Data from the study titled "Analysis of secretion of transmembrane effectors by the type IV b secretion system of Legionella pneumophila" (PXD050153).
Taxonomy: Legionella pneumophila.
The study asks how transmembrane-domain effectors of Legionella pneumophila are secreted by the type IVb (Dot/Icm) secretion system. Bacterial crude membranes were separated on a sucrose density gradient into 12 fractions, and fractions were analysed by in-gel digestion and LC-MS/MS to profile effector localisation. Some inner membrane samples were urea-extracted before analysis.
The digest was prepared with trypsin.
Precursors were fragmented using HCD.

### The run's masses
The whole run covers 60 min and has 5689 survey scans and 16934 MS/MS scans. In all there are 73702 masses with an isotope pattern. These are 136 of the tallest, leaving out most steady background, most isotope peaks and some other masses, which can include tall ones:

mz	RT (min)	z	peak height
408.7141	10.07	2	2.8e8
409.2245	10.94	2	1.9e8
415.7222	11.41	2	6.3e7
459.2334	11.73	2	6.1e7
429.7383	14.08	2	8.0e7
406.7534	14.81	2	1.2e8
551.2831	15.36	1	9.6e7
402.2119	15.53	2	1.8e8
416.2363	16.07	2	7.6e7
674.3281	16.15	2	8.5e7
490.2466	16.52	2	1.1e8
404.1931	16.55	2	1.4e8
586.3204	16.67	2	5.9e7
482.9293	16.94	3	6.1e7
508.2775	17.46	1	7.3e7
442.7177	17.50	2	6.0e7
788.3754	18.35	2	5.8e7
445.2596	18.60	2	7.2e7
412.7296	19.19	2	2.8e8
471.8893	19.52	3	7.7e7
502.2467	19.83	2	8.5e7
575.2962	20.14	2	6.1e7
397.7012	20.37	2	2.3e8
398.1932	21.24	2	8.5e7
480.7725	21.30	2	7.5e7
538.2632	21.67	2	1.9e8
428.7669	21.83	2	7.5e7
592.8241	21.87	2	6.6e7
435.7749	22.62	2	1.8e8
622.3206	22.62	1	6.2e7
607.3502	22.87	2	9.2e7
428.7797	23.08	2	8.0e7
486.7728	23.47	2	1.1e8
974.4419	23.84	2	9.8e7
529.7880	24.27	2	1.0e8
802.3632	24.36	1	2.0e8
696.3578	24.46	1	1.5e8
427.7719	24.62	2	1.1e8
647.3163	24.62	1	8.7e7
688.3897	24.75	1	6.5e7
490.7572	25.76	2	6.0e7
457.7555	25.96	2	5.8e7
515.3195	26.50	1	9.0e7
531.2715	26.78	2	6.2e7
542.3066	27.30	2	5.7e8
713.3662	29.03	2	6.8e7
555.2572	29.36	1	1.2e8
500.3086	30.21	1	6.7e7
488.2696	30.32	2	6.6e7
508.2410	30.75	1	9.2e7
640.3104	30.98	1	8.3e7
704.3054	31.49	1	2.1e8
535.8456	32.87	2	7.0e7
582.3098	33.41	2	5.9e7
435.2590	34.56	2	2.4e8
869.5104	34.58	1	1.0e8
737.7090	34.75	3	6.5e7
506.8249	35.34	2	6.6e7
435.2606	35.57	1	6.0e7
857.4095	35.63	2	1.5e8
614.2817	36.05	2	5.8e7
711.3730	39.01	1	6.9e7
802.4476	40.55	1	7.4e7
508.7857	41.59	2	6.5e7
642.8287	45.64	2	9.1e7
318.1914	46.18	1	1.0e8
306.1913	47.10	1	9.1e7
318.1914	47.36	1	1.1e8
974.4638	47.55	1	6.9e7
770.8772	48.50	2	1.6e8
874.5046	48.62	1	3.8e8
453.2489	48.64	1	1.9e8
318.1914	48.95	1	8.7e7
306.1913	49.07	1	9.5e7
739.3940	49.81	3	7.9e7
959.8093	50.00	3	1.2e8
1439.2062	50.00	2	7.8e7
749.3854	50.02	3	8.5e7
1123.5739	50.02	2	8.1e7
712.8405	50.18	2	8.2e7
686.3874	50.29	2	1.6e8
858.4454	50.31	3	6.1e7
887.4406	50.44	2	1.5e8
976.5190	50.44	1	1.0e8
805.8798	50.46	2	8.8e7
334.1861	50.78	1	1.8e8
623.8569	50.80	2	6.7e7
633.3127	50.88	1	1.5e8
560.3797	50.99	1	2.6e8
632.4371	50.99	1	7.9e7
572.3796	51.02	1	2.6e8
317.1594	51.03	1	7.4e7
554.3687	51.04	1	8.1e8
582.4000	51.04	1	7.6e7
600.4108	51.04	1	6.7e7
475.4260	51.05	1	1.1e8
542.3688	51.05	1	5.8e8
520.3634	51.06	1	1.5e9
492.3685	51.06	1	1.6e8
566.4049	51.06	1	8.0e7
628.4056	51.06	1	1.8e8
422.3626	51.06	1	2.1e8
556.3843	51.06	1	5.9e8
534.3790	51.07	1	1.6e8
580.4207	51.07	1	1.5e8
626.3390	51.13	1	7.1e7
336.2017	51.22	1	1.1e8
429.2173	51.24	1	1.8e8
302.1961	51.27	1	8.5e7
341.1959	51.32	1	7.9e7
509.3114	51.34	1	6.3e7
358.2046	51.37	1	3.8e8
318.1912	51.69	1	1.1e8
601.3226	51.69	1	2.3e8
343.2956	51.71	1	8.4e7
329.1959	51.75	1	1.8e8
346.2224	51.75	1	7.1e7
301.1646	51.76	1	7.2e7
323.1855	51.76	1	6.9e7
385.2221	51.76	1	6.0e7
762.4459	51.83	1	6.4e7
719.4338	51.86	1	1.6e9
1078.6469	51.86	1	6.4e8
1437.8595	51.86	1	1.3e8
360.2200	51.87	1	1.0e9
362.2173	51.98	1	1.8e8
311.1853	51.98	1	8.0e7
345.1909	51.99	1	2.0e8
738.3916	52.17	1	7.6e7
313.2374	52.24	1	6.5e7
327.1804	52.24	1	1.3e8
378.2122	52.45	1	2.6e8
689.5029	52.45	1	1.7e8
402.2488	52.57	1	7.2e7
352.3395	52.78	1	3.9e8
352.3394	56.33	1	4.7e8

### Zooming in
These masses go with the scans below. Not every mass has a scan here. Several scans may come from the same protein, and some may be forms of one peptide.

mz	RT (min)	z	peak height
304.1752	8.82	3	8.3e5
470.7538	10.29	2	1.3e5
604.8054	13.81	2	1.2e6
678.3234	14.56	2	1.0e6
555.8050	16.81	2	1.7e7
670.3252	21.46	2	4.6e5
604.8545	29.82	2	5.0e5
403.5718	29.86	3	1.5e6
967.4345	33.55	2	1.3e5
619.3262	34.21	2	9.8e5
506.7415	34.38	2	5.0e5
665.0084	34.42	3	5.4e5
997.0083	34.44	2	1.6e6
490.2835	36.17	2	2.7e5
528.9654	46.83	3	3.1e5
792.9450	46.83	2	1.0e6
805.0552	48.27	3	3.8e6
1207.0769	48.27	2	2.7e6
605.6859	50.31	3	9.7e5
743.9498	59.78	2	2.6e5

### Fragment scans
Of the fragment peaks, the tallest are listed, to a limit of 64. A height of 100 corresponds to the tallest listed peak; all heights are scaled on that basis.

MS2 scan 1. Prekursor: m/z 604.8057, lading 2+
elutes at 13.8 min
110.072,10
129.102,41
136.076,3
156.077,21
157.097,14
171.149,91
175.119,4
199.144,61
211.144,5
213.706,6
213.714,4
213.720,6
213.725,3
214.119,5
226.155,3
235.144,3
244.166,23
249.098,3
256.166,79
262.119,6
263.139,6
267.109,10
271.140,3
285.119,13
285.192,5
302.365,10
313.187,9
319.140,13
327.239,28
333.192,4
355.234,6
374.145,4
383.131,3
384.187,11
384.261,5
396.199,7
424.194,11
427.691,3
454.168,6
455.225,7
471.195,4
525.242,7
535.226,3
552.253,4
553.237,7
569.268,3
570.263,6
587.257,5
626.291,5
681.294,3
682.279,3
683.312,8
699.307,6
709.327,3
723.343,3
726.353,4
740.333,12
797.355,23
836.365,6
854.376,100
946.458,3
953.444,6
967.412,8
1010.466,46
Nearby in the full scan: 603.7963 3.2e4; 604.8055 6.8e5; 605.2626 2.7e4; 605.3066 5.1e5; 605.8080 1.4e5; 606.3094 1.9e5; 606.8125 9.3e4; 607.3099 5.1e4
Candidate: VVGVGGGGGNAVEH
Confidence in the match: near certain
From: Cell division protein FtsZ (ftsZ, Q5ZSB0)
Fragment ions: 110.072 imm. H | 129.102 internal-VG-CO | 156.077 y1 | 157.097 internal-VG | 171.149 a2 | 199.144 b2 | 214.119 internal-GVG | 256.166 b3 | 267.109 y2-H2O | 271.140 internal-GVGG | 285.119 y2 | 313.187 internal-VGVG | 327.239 a4 | 355.234 b4 | 384.187 y3 | 427.691 y10 2+ | 455.225 y4 | 569.268 y5 | 626.291 y6 | 683.312 y7 | 740.333 y8 | 797.355 y9 | 836.365 y10-H2O | 854.376 y10 | 953.444 y11 | 1010.466 y12

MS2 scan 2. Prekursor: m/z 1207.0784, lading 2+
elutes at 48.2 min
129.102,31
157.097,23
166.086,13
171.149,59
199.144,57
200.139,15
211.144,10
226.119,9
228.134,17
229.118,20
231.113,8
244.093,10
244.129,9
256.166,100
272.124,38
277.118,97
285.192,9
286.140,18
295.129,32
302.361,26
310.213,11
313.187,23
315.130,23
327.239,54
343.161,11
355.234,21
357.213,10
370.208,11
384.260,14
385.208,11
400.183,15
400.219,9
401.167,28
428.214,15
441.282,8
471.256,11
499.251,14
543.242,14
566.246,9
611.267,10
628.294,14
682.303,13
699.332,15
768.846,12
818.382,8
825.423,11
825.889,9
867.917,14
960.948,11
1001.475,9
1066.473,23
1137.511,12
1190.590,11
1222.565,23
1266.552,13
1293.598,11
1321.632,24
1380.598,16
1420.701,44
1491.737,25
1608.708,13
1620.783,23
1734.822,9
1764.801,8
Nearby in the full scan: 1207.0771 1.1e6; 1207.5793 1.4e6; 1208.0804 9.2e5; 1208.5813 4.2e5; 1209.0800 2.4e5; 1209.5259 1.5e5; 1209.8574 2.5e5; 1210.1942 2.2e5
Against scan 1, this peptide measures about 1204.55 Da heavier. Recurring here: that scan's b2, b3 and b4.
Candidate: VVGVGGGGGNAVEHMVAENIDGVEF
Confidence in the match: near certain
From: Cell division protein FtsZ (ftsZ, Q5ZSB0)
Fragment ions: 129.102 internal-VG-CO | 157.097 internal-VG | 166.086 y1 | 171.149 a2 | 199.144 b2 | 200.139 internal-NI-CO | 228.134 internal-NI | 229.118 internal-VE | 244.093 internal-EN | 256.166 b3 | 272.124 internal-DGV | 277.118 y2-H2O | 286.140 internal-IDG | 295.129 y2 | 313.187 internal-VGVG | 315.130 internal-AEN | 327.239 a4 | 343.161 internal-NID | 355.234 b4 | 385.208 internal-IDGV | 400.183 internal-NIDG | 401.167 internal-DGVE | 428.214 internal-AENI | 566.246 y5 | 825.423 b11 | 867.917 b19 2+ | 1001.475 b22-H2O 2+ | 1190.590 b14 | 1321.632 b15 | 1420.701 b16 | 1491.737 b17 | 1620.783 b18 | 1734.822 b19

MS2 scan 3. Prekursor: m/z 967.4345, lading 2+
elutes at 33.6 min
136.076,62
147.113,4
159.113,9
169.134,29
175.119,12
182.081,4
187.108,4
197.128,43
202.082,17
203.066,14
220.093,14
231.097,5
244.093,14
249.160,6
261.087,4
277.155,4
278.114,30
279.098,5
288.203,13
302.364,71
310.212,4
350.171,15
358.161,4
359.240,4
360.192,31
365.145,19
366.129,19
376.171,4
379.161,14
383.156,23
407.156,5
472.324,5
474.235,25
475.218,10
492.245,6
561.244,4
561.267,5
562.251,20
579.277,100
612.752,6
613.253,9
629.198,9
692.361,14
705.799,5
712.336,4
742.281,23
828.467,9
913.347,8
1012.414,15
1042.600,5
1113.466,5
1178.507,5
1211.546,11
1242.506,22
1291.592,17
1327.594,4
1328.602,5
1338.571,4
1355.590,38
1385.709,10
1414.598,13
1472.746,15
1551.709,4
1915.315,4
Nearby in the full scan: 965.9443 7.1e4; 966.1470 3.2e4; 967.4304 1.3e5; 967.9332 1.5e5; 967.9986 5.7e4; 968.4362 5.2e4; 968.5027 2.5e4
Candidate: HDNDM[Oxidation]IGNVTELPVYNS
Confidence in the match: near certain
From: APC family permease (JBK99_12060, A0AAN5Q209)
Fragment ions: 136.076 imm. Y | 169.134 internal-PV-CO | 197.128 internal-PV | 202.082 y2-H2O | 203.066 y2-NH3 | 220.093 y2 | 231.097 internal-TE | 278.114 internal-YN | 310.212 internal-LPV | 360.192 internal-PVY | 365.145 y3-H2O | 366.129 y3-NH3 | 383.156 y3 | 474.235 internal-PVYN | 561.267 y5-H2O | 562.251 y5-NH3 | 579.277 y5 | 612.752 b11-H2O 2+ | 629.198 b5 | 692.361 y6 | 742.281 b6 | 913.347 b8 | 1012.414 b9 | 1113.466 b10 | 1178.507 b11-CH4SO | 1242.506 b11 | 1291.592 b12-CH4SO | 1327.594 a12 | 1328.602 a12 isotope | 1338.571 b12-NH3 | 1355.590 b12 | 1551.709 b14

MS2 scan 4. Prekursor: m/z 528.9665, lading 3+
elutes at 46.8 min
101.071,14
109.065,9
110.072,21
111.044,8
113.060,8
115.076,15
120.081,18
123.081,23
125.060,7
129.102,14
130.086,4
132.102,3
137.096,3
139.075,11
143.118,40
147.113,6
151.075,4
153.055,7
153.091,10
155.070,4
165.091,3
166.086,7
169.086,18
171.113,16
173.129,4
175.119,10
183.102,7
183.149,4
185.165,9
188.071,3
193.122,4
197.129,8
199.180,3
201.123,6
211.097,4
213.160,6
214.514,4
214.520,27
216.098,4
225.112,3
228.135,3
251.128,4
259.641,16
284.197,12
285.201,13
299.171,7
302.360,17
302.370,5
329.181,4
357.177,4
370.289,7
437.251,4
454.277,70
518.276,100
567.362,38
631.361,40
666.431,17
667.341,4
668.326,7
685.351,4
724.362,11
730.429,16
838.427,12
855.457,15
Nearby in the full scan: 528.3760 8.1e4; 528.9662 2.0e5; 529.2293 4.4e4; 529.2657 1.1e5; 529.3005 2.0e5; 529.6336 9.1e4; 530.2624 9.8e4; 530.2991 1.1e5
Candidate: GLQDLTNLVIPVM[Oxidation]R
Confidence in the match: very likely
From: KR domain-containing protein (C3928_08500, A0A2S6F027)
Fragment ions: 101.071 imm. Q | 143.118 a2 | 171.113 b2 | 175.119 y1 | 251.128 y4-NH3 2+ | 259.641 y4 2+ | 299.171 b3 | 329.181 internal-LTN | 357.177 internal-LQD | 454.277 y4-CH4SO | 518.276 y4 | 567.362 y5-CH4SO | 631.361 y5 | 666.431 y6-CH4SO | 724.362 b7-H2O | 730.429 y6 | 838.427 b8-NH3 | 855.457 b8

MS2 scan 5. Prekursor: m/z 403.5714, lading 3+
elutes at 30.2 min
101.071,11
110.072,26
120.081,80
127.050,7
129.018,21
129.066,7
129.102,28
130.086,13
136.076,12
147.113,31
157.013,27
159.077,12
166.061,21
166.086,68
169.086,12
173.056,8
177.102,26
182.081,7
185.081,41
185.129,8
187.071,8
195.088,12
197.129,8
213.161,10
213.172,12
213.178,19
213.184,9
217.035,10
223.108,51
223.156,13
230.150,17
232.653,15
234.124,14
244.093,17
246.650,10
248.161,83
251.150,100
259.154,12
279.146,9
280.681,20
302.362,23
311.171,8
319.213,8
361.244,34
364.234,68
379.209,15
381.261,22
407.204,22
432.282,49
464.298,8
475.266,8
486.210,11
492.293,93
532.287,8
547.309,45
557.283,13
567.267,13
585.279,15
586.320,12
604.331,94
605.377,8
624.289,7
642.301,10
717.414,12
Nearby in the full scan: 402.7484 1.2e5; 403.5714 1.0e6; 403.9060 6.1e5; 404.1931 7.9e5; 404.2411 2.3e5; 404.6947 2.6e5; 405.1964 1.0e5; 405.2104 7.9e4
Candidate: IHIQLGDALTK
Confidence in the match: near certain
From: Cell division protein FtsZ (ftsZ, Q5ZSB0)
Fragment ions: 101.071 imm. Q | 110.072 imm. H | 129.102 y1-H2O | 130.086 y1-NH3 | 147.113 y1 | 159.077 internal-DA-CO | 173.056 internal-GD | 185.129 internal-AL | 187.071 internal-DA | 223.156 a2 | 230.150 y2-H2O | 244.093 internal-GDA | 246.650 b4 2+ | 248.161 y2 | 251.150 b2 | 361.244 y3 | 364.234 b3 | 379.209 internal-HIQ | 432.282 y4 | 464.298 a4 | 475.266 b4-NH3 | 492.293 b4 | 547.309 y5 | 586.320 y6-H2O | 604.331 y6 | 605.377 b5 | 717.414 y7

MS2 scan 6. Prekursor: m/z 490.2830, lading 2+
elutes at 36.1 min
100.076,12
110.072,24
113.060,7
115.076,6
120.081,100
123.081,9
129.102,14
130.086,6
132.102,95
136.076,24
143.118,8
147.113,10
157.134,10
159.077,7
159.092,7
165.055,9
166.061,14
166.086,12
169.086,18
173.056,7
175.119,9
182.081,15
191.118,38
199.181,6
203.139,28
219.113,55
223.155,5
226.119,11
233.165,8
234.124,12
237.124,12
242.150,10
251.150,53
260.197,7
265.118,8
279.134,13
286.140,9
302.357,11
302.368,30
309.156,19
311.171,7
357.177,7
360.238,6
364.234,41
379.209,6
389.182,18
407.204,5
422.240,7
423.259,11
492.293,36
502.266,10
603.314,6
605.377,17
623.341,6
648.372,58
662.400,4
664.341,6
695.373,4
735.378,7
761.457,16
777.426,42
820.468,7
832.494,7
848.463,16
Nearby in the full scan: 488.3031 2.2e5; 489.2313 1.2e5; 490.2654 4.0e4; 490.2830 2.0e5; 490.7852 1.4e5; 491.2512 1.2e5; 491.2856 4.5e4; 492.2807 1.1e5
Against scan 5, the neutral mass is about 229.14 Da lighter. Recurring here: scan 5's b2, b3, b4 and b5. Shifted by that mass: scan 5's y3 to 132.102 (y1 here), y4 to 203.139 (y2 here).
Candidate: IHIQLGDAL
Confidence in the match: near certain
From: Cell division protein FtsZ (ftsZ, Q5ZSB0)
Fragment ions: 110.072 imm. H | 132.102 y1 | 203.139 y2 | 223.155 a2 | 251.150 b2 | 286.140 internal-LGD | 357.177 y4-H2O | 364.234 b3 | 379.209 internal-HIQ | 492.293 b4 | 605.377 b5 | 662.400 b6 | 777.426 b7 | 820.468 a8 | 848.463 b8

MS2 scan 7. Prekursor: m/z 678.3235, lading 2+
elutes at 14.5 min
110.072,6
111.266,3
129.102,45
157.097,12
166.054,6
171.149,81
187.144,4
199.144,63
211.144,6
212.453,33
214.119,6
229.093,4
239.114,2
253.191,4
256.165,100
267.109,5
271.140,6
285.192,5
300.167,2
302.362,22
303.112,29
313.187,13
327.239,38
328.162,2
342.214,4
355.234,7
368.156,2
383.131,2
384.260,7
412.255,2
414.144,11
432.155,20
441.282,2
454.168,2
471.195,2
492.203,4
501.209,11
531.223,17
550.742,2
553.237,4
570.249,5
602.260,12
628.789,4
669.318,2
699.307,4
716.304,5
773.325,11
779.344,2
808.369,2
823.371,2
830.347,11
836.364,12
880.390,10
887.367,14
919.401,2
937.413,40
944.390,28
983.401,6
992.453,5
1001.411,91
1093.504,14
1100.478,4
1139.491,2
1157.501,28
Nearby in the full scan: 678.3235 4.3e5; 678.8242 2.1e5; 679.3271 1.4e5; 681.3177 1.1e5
Against scan 1, this peptide measures about 147.04 Da heavier. Shared peaks include scan 1's b2, b3 and b4. Moved by the same mass: that scan's y1 to 303.112 (y2 here), y2 to 432.155 (y3 here), y3 to 531.223 (y4 here), y4 to 602.260 (y5 here), y5 to 716.304 (y6 here).
Candidate: VVGVGGGGGNAVEHM[Oxidation]
Confidence in the match: near certain
From: Cell division protein FtsZ (ftsZ, Q5ZSB0)
Fragment ions: 110.072 imm. H | 129.102 internal-VG-CO | 157.097 internal-VG | 166.054 y1 | 171.149 a2 | 199.144 b2 | 214.119 internal-GVG | 229.093 internal-GGN | 239.114 y2-CH4SO | 256.165 b3 | 267.109 internal-EH | 271.140 internal-GVGG | 303.112 y2 | 313.187 internal-VGVG | 327.239 a4 | 355.234 b4 | 368.156 y3-CH4SO | 384.260 a5 | 412.255 b5 | 414.144 y3-H2O | 432.155 y3 | 492.203 y11-H2O 2+ | 501.209 y11 2+ | 531.223 y4 | 550.742 y12 2+ | 570.249 y13-H2O 2+ | 602.260 y5 | 628.789 y14 2+ | 669.318 p-H2O 2+ | 716.304 y6 | 773.325 y7 | 823.371 y9-CH4SO | 830.347 y8 | 880.390 y10-CH4SO | 887.367 y9 | 937.413 y11-CH4SO | 944.390 y10 | 983.401 y11-H2O | 1001.411 y11 | 1093.504 y13-CH4SO | 1100.478 y12 | 1139.491 y13-H2O | 1157.501 y13

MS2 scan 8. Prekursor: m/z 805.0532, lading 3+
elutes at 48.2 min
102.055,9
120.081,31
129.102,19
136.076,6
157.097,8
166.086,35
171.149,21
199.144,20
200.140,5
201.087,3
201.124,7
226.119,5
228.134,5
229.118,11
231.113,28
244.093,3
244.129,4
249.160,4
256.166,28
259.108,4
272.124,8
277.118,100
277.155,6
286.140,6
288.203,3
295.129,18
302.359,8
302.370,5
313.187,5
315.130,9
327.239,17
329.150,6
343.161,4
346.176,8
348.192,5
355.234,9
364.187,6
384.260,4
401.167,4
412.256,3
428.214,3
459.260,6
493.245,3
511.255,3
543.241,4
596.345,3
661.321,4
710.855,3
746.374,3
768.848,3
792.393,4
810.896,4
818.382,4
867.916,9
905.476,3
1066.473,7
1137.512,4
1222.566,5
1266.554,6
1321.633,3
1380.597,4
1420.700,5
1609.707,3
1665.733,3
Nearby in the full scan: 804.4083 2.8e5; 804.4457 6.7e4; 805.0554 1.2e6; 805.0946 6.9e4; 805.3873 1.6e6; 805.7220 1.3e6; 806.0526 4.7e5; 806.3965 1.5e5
The same neutral mass as scan 2, in a different charge state and at about the same time. Recurring here: scan 2's b2, b3, b4, b15, b16, b19 2+, y1 and y2.
Candidate: VVGVGGGGGNAVEHMVAENIDGVEF
Confidence in the match: very likely
From: Cell division protein FtsZ (ftsZ, Q5ZSB0)
Fragment ions: 102.055 imm. E | 120.081 imm. F | 129.102 internal-VG-CO | 157.097 internal-VG | 166.086 y1 | 171.149 a2 | 199.144 b2 | 200.140 internal-NI-CO | 201.087 internal-AE | 201.124 internal-VE-CO | 228.134 internal-NI | 229.118 internal-VE | 244.093 internal-EN | 256.166 b3 | 272.124 internal-DGV | 277.118 y2-H2O | 286.140 internal-IDG | 295.129 y2 | 313.187 internal-VGVG | 315.130 internal-AEN | 327.239 a4 | 343.161 internal-NID | 355.234 b4 | 384.260 a5 | 401.167 internal-DGVE | 412.256 b5 | 428.214 internal-AENI | 661.321 b15 2+ | 710.855 b16 2+ | 746.374 b17 2+ | 810.896 b18 2+ | 867.916 b19 2+ | 1321.633 b15 | 1420.700 b16

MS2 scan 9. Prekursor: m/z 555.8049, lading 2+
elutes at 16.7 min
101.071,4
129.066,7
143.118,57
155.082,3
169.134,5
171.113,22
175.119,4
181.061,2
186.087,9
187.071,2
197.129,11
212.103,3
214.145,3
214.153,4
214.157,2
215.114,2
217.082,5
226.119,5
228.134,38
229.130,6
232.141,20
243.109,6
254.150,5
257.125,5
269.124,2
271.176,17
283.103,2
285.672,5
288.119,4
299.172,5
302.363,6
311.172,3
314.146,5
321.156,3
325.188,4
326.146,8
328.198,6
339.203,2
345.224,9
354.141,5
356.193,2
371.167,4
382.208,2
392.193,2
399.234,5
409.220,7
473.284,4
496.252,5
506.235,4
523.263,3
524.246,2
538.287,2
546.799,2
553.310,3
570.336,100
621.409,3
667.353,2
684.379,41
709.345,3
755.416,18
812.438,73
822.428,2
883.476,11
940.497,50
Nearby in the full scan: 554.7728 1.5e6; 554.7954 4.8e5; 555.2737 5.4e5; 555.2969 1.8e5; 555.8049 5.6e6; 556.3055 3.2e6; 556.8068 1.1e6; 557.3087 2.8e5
Candidate: GLGAGANPQIGR
Confidence in the match: near certain
From: Cell division protein FtsZ (ftsZ, Q5ZSB0)
Fragment ions: 101.071 imm. Q | 129.066 internal-GA | 143.118 a2 | 171.113 b2 | 175.119 y1 | 186.087 internal-AN | 212.103 internal-NP | 215.114 y2-NH3 | 226.119 internal-PQ | 228.134 b3 | 232.141 y2 | 243.109 internal-GAN | 257.125 internal-GAGA | 271.176 a4 | 299.172 b4 | 314.146 internal-AGAN | 328.198 y3-NH3 | 339.203 internal-PQI | 345.224 y3 | 356.193 b5 | 409.220 b6-H2O | 473.284 y4 | 523.263 b7-H2O | 524.246 b7-NH3 | 546.799 p-H2O 2+ | 553.310 y5-NH3 | 570.336 y5 | 667.353 y6-NH3 | 684.379 y6 | 755.416 y7 | 812.438 y8 | 883.476 y9 | 940.497 y10

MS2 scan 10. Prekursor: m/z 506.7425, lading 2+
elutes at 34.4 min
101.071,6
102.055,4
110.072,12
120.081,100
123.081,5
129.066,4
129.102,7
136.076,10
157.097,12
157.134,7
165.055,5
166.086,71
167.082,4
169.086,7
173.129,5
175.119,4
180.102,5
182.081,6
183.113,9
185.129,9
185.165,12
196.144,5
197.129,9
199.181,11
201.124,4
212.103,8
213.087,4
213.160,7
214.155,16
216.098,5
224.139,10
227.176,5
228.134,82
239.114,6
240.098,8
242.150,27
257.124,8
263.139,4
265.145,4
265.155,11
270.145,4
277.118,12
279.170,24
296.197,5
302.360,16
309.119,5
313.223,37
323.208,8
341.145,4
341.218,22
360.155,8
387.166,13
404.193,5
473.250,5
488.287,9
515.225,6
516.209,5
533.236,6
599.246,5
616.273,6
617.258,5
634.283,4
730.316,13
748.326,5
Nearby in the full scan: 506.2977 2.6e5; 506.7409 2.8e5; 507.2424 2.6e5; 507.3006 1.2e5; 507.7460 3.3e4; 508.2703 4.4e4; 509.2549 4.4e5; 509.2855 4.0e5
Candidate: QQFETNVF
Confidence in the match: near certain
From: KR domain-containing protein (C3928_08500, A0A2S6F027)
Fragment ions: 101.071 a1 | 102.055 imm. E | 120.081 imm. F | 166.086 y1 | 239.114 b2-H2O | 240.098 b2-NH3 | 257.124 b2 | 265.155 y2 | 387.166 b3-NH3 | 404.193 b3 | 515.225 b4-H2O | 516.209 b4-NH3 | 533.236 b4 | 616.273 b5-H2O | 617.258 b5-NH3 | 634.283 b5 | 730.316 b6-H2O | 748.326 b6

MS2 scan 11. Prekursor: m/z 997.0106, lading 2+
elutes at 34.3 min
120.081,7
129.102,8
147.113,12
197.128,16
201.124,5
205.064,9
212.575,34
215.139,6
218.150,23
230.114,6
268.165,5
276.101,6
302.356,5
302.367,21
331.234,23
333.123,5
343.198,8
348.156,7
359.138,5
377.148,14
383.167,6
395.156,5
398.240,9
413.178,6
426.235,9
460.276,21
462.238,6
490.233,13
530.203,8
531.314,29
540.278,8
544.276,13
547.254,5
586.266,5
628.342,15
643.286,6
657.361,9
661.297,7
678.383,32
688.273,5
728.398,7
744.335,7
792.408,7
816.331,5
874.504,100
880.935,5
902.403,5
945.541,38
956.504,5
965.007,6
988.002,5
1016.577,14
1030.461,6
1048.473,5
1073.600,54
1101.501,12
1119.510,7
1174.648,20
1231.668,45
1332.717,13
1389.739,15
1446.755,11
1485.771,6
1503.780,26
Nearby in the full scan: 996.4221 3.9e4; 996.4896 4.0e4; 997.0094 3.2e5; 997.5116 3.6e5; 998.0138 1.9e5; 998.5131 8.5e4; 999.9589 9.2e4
Candidate: ITAGM[Oxidation]GGGTGTGAAPVFAEIAK
Confidence in the match: near certain
From: Cell division protein FtsZ (ftsZ, Q5ZSB0)
Fragment ions: 120.081 imm. F | 129.102 y1-H2O | 147.113 y1 | 197.128 b2-H2O | 201.124 y2-NH3 | 205.064 internal-GM[Oxidation] | 215.139 b2 | 218.150 y2 | 230.114 internal-TAG | 268.165 b3-H2O | 276.101 internal-AGM[Oxidation] | 331.234 y3 | 333.123 internal-AGM[Oxidation]G | 343.198 b4 | 348.156 internal-FAE | 377.148 internal-TAGM[Oxidation] | 426.235 b5-CH4SO | 460.276 y4 | 462.238 a5 | 490.233 b5 | 531.314 y5 | 540.278 b7-CH4SO | 544.276 internal-PVFAE | 547.254 b6 | 586.266 b7-H2O | 643.286 b8-H2O | 657.361 internal-PVFAEI | 661.297 b8 | 678.383 y6 | 744.335 b9-H2O | 874.504 y8 | 880.935 y20-H2O 2+ | 902.403 b11-H2O | 945.541 y9 | 965.007 p-CH4SO 2+ | 988.002 p-H2O 2+ | 1016.577 y10 | 1030.461 b13-H2O | 1048.473 b13 | 1073.600 y11 | 1101.501 b14-H2O | 1119.510 b14 | 1174.648 y12 | 1231.668 y13 | 1332.717 y14 | 1389.739 y15 | 1446.755 y16 | 1485.771 y17-H2O | 1503.780 y17

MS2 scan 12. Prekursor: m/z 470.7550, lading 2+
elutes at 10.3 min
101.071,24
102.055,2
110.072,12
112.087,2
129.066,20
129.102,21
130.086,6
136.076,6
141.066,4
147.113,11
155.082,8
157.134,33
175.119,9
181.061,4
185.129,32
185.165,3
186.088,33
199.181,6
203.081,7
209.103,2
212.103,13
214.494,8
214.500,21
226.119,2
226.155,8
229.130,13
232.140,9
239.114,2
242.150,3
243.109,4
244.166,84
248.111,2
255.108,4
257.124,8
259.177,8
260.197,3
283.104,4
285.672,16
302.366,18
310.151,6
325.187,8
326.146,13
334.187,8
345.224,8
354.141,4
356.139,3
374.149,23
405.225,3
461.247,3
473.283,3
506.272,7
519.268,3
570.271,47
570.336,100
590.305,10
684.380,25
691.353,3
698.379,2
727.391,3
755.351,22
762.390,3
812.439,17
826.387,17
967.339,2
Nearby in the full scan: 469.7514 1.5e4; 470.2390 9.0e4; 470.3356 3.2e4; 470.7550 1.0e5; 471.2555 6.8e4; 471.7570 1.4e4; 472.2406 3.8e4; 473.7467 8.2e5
Against scan 9, the neutral mass is about 170.10 Da lighter. Shared peaks include that scan's y1, y2, y3, y4, y5, y6 and y8. Moved by the same mass: that scan's b5 to 186.088 (b3 here).
Candidate: GAGANPQIGR
Confidence in the match: very likely
From: Cell division protein FtsZ (ftsZ, Q5ZSB0)
Fragment ions: 101.071 a2 | 112.087 imm. R-NH3 | 129.066 b2 | 175.119 y1 | 186.088 b3 | 229.130 a4 | 232.140 y2 | 239.114 b4-H2O | 243.109 internal-GAN | 257.124 b4 | 285.672 y5 2+ | 345.224 y3 | 354.141 b5-NH3 | 473.283 y4 | 570.336 y5 | 684.380 y6 | 691.353 b8-H2O | 812.439 y8

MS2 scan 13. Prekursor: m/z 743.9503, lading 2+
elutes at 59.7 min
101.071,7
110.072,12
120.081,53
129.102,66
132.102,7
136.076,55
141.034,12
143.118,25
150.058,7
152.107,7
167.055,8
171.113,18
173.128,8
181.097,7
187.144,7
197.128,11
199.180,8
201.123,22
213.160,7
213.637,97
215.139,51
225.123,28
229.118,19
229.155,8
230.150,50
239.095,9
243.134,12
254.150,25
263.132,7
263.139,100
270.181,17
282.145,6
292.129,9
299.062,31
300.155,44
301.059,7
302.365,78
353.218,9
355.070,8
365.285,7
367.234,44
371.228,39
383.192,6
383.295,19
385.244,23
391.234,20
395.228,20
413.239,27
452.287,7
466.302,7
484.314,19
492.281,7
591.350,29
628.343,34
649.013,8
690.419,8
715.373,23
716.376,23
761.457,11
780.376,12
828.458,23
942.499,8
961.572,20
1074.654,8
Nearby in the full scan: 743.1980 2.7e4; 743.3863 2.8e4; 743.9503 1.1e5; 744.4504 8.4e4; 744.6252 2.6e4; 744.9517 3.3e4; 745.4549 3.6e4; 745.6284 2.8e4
Candidate: ELGILTVAVVTKPF
Confidence in the match: near certain
From: Cell division protein FtsZ (ftsZ, Q5ZSB0)
Fragment ions: 120.081 imm. F | 215.139 a2 | 225.123 b2-H2O | 243.134 b2 | 263.139 y2 | 270.181 internal-VAV | 282.145 b3-H2O | 300.155 b3 | 371.228 internal-TVAV | 385.244 a4 | 391.234 y3 | 395.228 b4-H2O | 413.239 b4 | 492.281 y4 | 591.350 y5 | 690.419 y6 | 761.457 y7 | 961.572 y9 | 1074.654 y10

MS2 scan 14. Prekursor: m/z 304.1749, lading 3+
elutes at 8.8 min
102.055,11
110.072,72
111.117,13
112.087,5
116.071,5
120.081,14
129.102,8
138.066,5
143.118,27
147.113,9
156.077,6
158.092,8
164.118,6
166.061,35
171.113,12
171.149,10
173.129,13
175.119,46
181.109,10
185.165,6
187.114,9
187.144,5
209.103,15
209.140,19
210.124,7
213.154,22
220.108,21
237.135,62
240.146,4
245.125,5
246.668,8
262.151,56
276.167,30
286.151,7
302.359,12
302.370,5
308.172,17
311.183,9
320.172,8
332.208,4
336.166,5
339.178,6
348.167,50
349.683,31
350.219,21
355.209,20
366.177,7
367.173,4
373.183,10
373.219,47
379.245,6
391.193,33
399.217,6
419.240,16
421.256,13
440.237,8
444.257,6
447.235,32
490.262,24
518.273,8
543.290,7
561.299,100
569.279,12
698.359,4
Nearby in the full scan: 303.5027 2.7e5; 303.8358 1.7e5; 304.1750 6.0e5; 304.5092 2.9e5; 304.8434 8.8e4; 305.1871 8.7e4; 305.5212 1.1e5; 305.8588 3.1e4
Candidate: LVHAVESR
Confidence in the match: near certain
From: KR domain-containing protein (C3928_08500, A0A2S6F027)
Fragment ions: 102.055 imm. E | 110.072 imm. H | 112.087 imm. R-NH3 | 158.092 y1-NH3 | 175.119 y1 | 185.165 a2 | 245.125 y2-NH3 | 262.151 y2 | 308.172 internal-VHA | 332.208 b3-H2O | 349.683 y6 2+ | 350.219 b3 | 373.183 y3-H2O | 391.193 y3 | 399.217 y7 2+ | 421.256 b4 | 490.262 y4 | 543.290 y5-H2O | 561.299 y5 | 698.359 y6

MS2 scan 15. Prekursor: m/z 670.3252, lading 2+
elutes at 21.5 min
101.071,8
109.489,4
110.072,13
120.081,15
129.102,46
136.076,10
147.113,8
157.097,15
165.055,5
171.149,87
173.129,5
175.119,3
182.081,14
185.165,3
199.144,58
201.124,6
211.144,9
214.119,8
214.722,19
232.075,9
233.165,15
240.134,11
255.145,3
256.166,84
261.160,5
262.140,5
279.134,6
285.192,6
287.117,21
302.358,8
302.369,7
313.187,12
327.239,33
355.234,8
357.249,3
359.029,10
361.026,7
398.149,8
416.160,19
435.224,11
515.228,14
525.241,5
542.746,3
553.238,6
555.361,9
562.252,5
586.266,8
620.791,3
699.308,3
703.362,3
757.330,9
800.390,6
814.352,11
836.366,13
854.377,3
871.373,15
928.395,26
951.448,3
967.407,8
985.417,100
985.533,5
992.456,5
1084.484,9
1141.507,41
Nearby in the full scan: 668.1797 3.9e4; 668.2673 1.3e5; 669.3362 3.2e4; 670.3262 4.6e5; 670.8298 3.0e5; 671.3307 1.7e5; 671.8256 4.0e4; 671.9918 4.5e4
Relative to scan 7, the neutral mass is about 16.00 Da lighter. Recurring here: that scan's b2, b3 and b4. Moved by the same mass: that scan's y2 to 287.117, y3 to 416.160, y4 to 515.228, y5 to 586.266, y7 to 757.330.
Candidate: VVGVGGGGGNAVEHM
Confidence in the match: near certain
From: Cell division protein FtsZ (ftsZ, Q5ZSB0)
Fragment ions: 110.072 imm. H | 129.102 internal-VG-CO | 157.097 internal-VG | 171.149 a2 | 199.144 b2 | 214.119 internal-GVG | 256.166 b3 | 287.117 y2 | 313.187 internal-VGVG | 327.239 a4 | 355.234 b4 | 398.149 y3-H2O | 416.160 y3 | 515.228 y4 | 542.746 y12 2+ | 562.252 y13-H2O 2+ | 586.266 y5 | 620.791 y14 2+ | 757.330 y7 | 814.352 y8 | 871.373 y9 | 928.395 y10 | 967.407 y11-H2O | 985.417 y11 | 1084.484 y12 | 1141.507 y13

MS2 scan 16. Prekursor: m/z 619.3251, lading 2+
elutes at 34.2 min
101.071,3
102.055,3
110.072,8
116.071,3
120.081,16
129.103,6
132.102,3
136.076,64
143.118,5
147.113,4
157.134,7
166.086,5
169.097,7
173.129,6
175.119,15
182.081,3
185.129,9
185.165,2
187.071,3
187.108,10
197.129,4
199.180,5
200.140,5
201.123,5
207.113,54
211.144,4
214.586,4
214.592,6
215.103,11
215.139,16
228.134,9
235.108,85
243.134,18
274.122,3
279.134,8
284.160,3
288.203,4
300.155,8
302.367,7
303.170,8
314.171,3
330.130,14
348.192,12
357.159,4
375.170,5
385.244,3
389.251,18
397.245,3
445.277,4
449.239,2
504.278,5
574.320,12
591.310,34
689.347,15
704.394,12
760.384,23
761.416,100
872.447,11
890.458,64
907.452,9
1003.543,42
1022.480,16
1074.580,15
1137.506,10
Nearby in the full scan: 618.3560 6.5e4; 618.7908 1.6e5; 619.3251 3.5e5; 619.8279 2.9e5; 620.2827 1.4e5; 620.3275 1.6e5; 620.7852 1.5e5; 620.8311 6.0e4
Candidate: YALEGLSDTLR
Confidence in the match: near certain
From: KR domain-containing protein (C3928_08500, A0A2S6F027)
Fragment ions: 102.055 imm. E | 136.076 imm. Y | 157.134 internal-AL-CO | 173.129 internal-LS-CO | 175.119 y1 | 185.129 internal-AL | 187.071 internal-EG | 197.129 internal-TL-H2O | 201.123 internal-LS | 207.113 a2 | 215.139 internal-TL | 235.108 b2 | 243.134 internal-LE | 288.203 y2 | 300.155 internal-LEG | 314.171 internal-ALE | 348.192 b3 | 389.251 y3 | 504.278 y4 | 591.310 y5 | 704.394 y6 | 761.416 y7 | 872.447 y8-H2O | 890.458 y8 | 1003.543 y9 | 1074.580 y10

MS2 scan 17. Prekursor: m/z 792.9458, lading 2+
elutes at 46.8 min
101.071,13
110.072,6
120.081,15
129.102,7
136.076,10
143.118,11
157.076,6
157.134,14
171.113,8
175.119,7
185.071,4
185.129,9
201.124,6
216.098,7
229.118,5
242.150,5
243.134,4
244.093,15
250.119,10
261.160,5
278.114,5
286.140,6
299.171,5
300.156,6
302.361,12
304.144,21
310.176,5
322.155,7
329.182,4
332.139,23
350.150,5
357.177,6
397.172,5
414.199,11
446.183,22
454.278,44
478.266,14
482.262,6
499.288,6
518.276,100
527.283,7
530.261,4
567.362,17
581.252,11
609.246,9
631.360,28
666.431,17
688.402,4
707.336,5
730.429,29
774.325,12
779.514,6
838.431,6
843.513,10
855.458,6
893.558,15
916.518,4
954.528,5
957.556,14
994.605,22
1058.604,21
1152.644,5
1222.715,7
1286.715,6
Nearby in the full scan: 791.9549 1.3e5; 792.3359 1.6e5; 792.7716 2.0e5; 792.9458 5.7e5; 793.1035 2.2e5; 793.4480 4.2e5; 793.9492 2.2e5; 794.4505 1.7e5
Same neutral mass as scan 4, in a different charge state and at about the same time. Recurring here: that scan's b2, b3, b8, y1, y4, y5 and y6.
Candidate: GLQDLTNLVIPVM[Oxidation]R
Confidence in the match: near certain
From: KR domain-containing protein (C3928_08500, A0A2S6F027)
Fragment ions: 101.071 imm. Q | 143.118 a2 | 171.113 b2 | 175.119 y1 | 299.171 b3 | 304.144 y2-H2O | 322.155 y2 | 329.182 internal-LTN | 357.177 internal-LQD | 397.172 b4-NH3 | 414.199 b4 | 454.278 y4-CH4SO | 499.288 a5 | 518.276 y4 | 527.283 b5 | 567.362 y5-CH4SO | 631.360 y5 | 666.431 y6-CH4SO | 730.429 y6 | 779.514 y7-CH4SO | 838.431 b8-NH3 | 843.513 y7 | 855.458 b8 | 893.558 y8-CH4SO | 954.528 b9 | 957.556 y8 | 994.605 y9-CH4SO | 1058.604 y9 | 1222.715 y11-CH4SO | 1286.715 y11

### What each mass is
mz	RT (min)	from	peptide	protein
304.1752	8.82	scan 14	LVHAVESR	KR domain-containing protein (A0A2S6F027)
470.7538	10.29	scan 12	GAGANPQIGR	ftsZ
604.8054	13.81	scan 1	VVGVGGGGGNAVEH	ftsZ
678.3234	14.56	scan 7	VVGVGGGGGNAVEHM[Oxidation]	ftsZ
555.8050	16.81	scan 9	GLGAGANPQIGR	ftsZ
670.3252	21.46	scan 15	VVGVGGGGGNAVEHM	ftsZ
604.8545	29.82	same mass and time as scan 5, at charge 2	IHIQLGDALTK	ftsZ
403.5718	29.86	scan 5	IHIQLGDALTK	ftsZ
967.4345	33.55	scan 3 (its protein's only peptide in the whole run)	HDNDM[Oxidation]IGNVTELPVYNS	APC family permease (A0AAN5Q209) (rests on one peptide)
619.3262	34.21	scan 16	YALEGLSDTLR	KR domain-containing protein (A0A2S6F027)
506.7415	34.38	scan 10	QQFETNVF	KR domain-containing protein (A0A2S6F027)
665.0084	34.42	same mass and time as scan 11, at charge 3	ITAGM[Oxidation]GGGTGTGAAPVFAEIAK	ftsZ
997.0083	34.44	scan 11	ITAGM[Oxidation]GGGTGTGAAPVFAEIAK	ftsZ
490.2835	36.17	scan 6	IHIQLGDAL	ftsZ
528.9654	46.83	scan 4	GLQDLTNLVIPVM[Oxidation]R	KR domain-containing protein (A0A2S6F027)
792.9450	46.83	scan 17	GLQDLTNLVIPVM[Oxidation]R	KR domain-containing protein (A0A2S6F027)
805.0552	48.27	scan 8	VVGVGGGGGNAVEHMVAENIDGVEF	ftsZ
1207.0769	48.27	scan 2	VVGVGGGGGNAVEHMVAENIDGVEF	ftsZ
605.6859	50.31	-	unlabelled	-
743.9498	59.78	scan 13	ELGILTVAVVTKPF	ftsZ

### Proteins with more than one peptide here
- Scans 1, 2, 5, 6, 7, 8, 9, 11, 12, 13 and 15: 9 peptides of Cell division protein FtsZ (ftsZ, Q5ZSB0). These scans cover residues 18-42, 59-81 and 103-138 of its 398 residues.
- Scans 4, 10, 14, 16 and 17: 4 peptides of KR domain-containing protein (C3928_08500, A0A2S6F027). These scans cover residues 103-124, 154-164 and 236-243 of its 283 residues.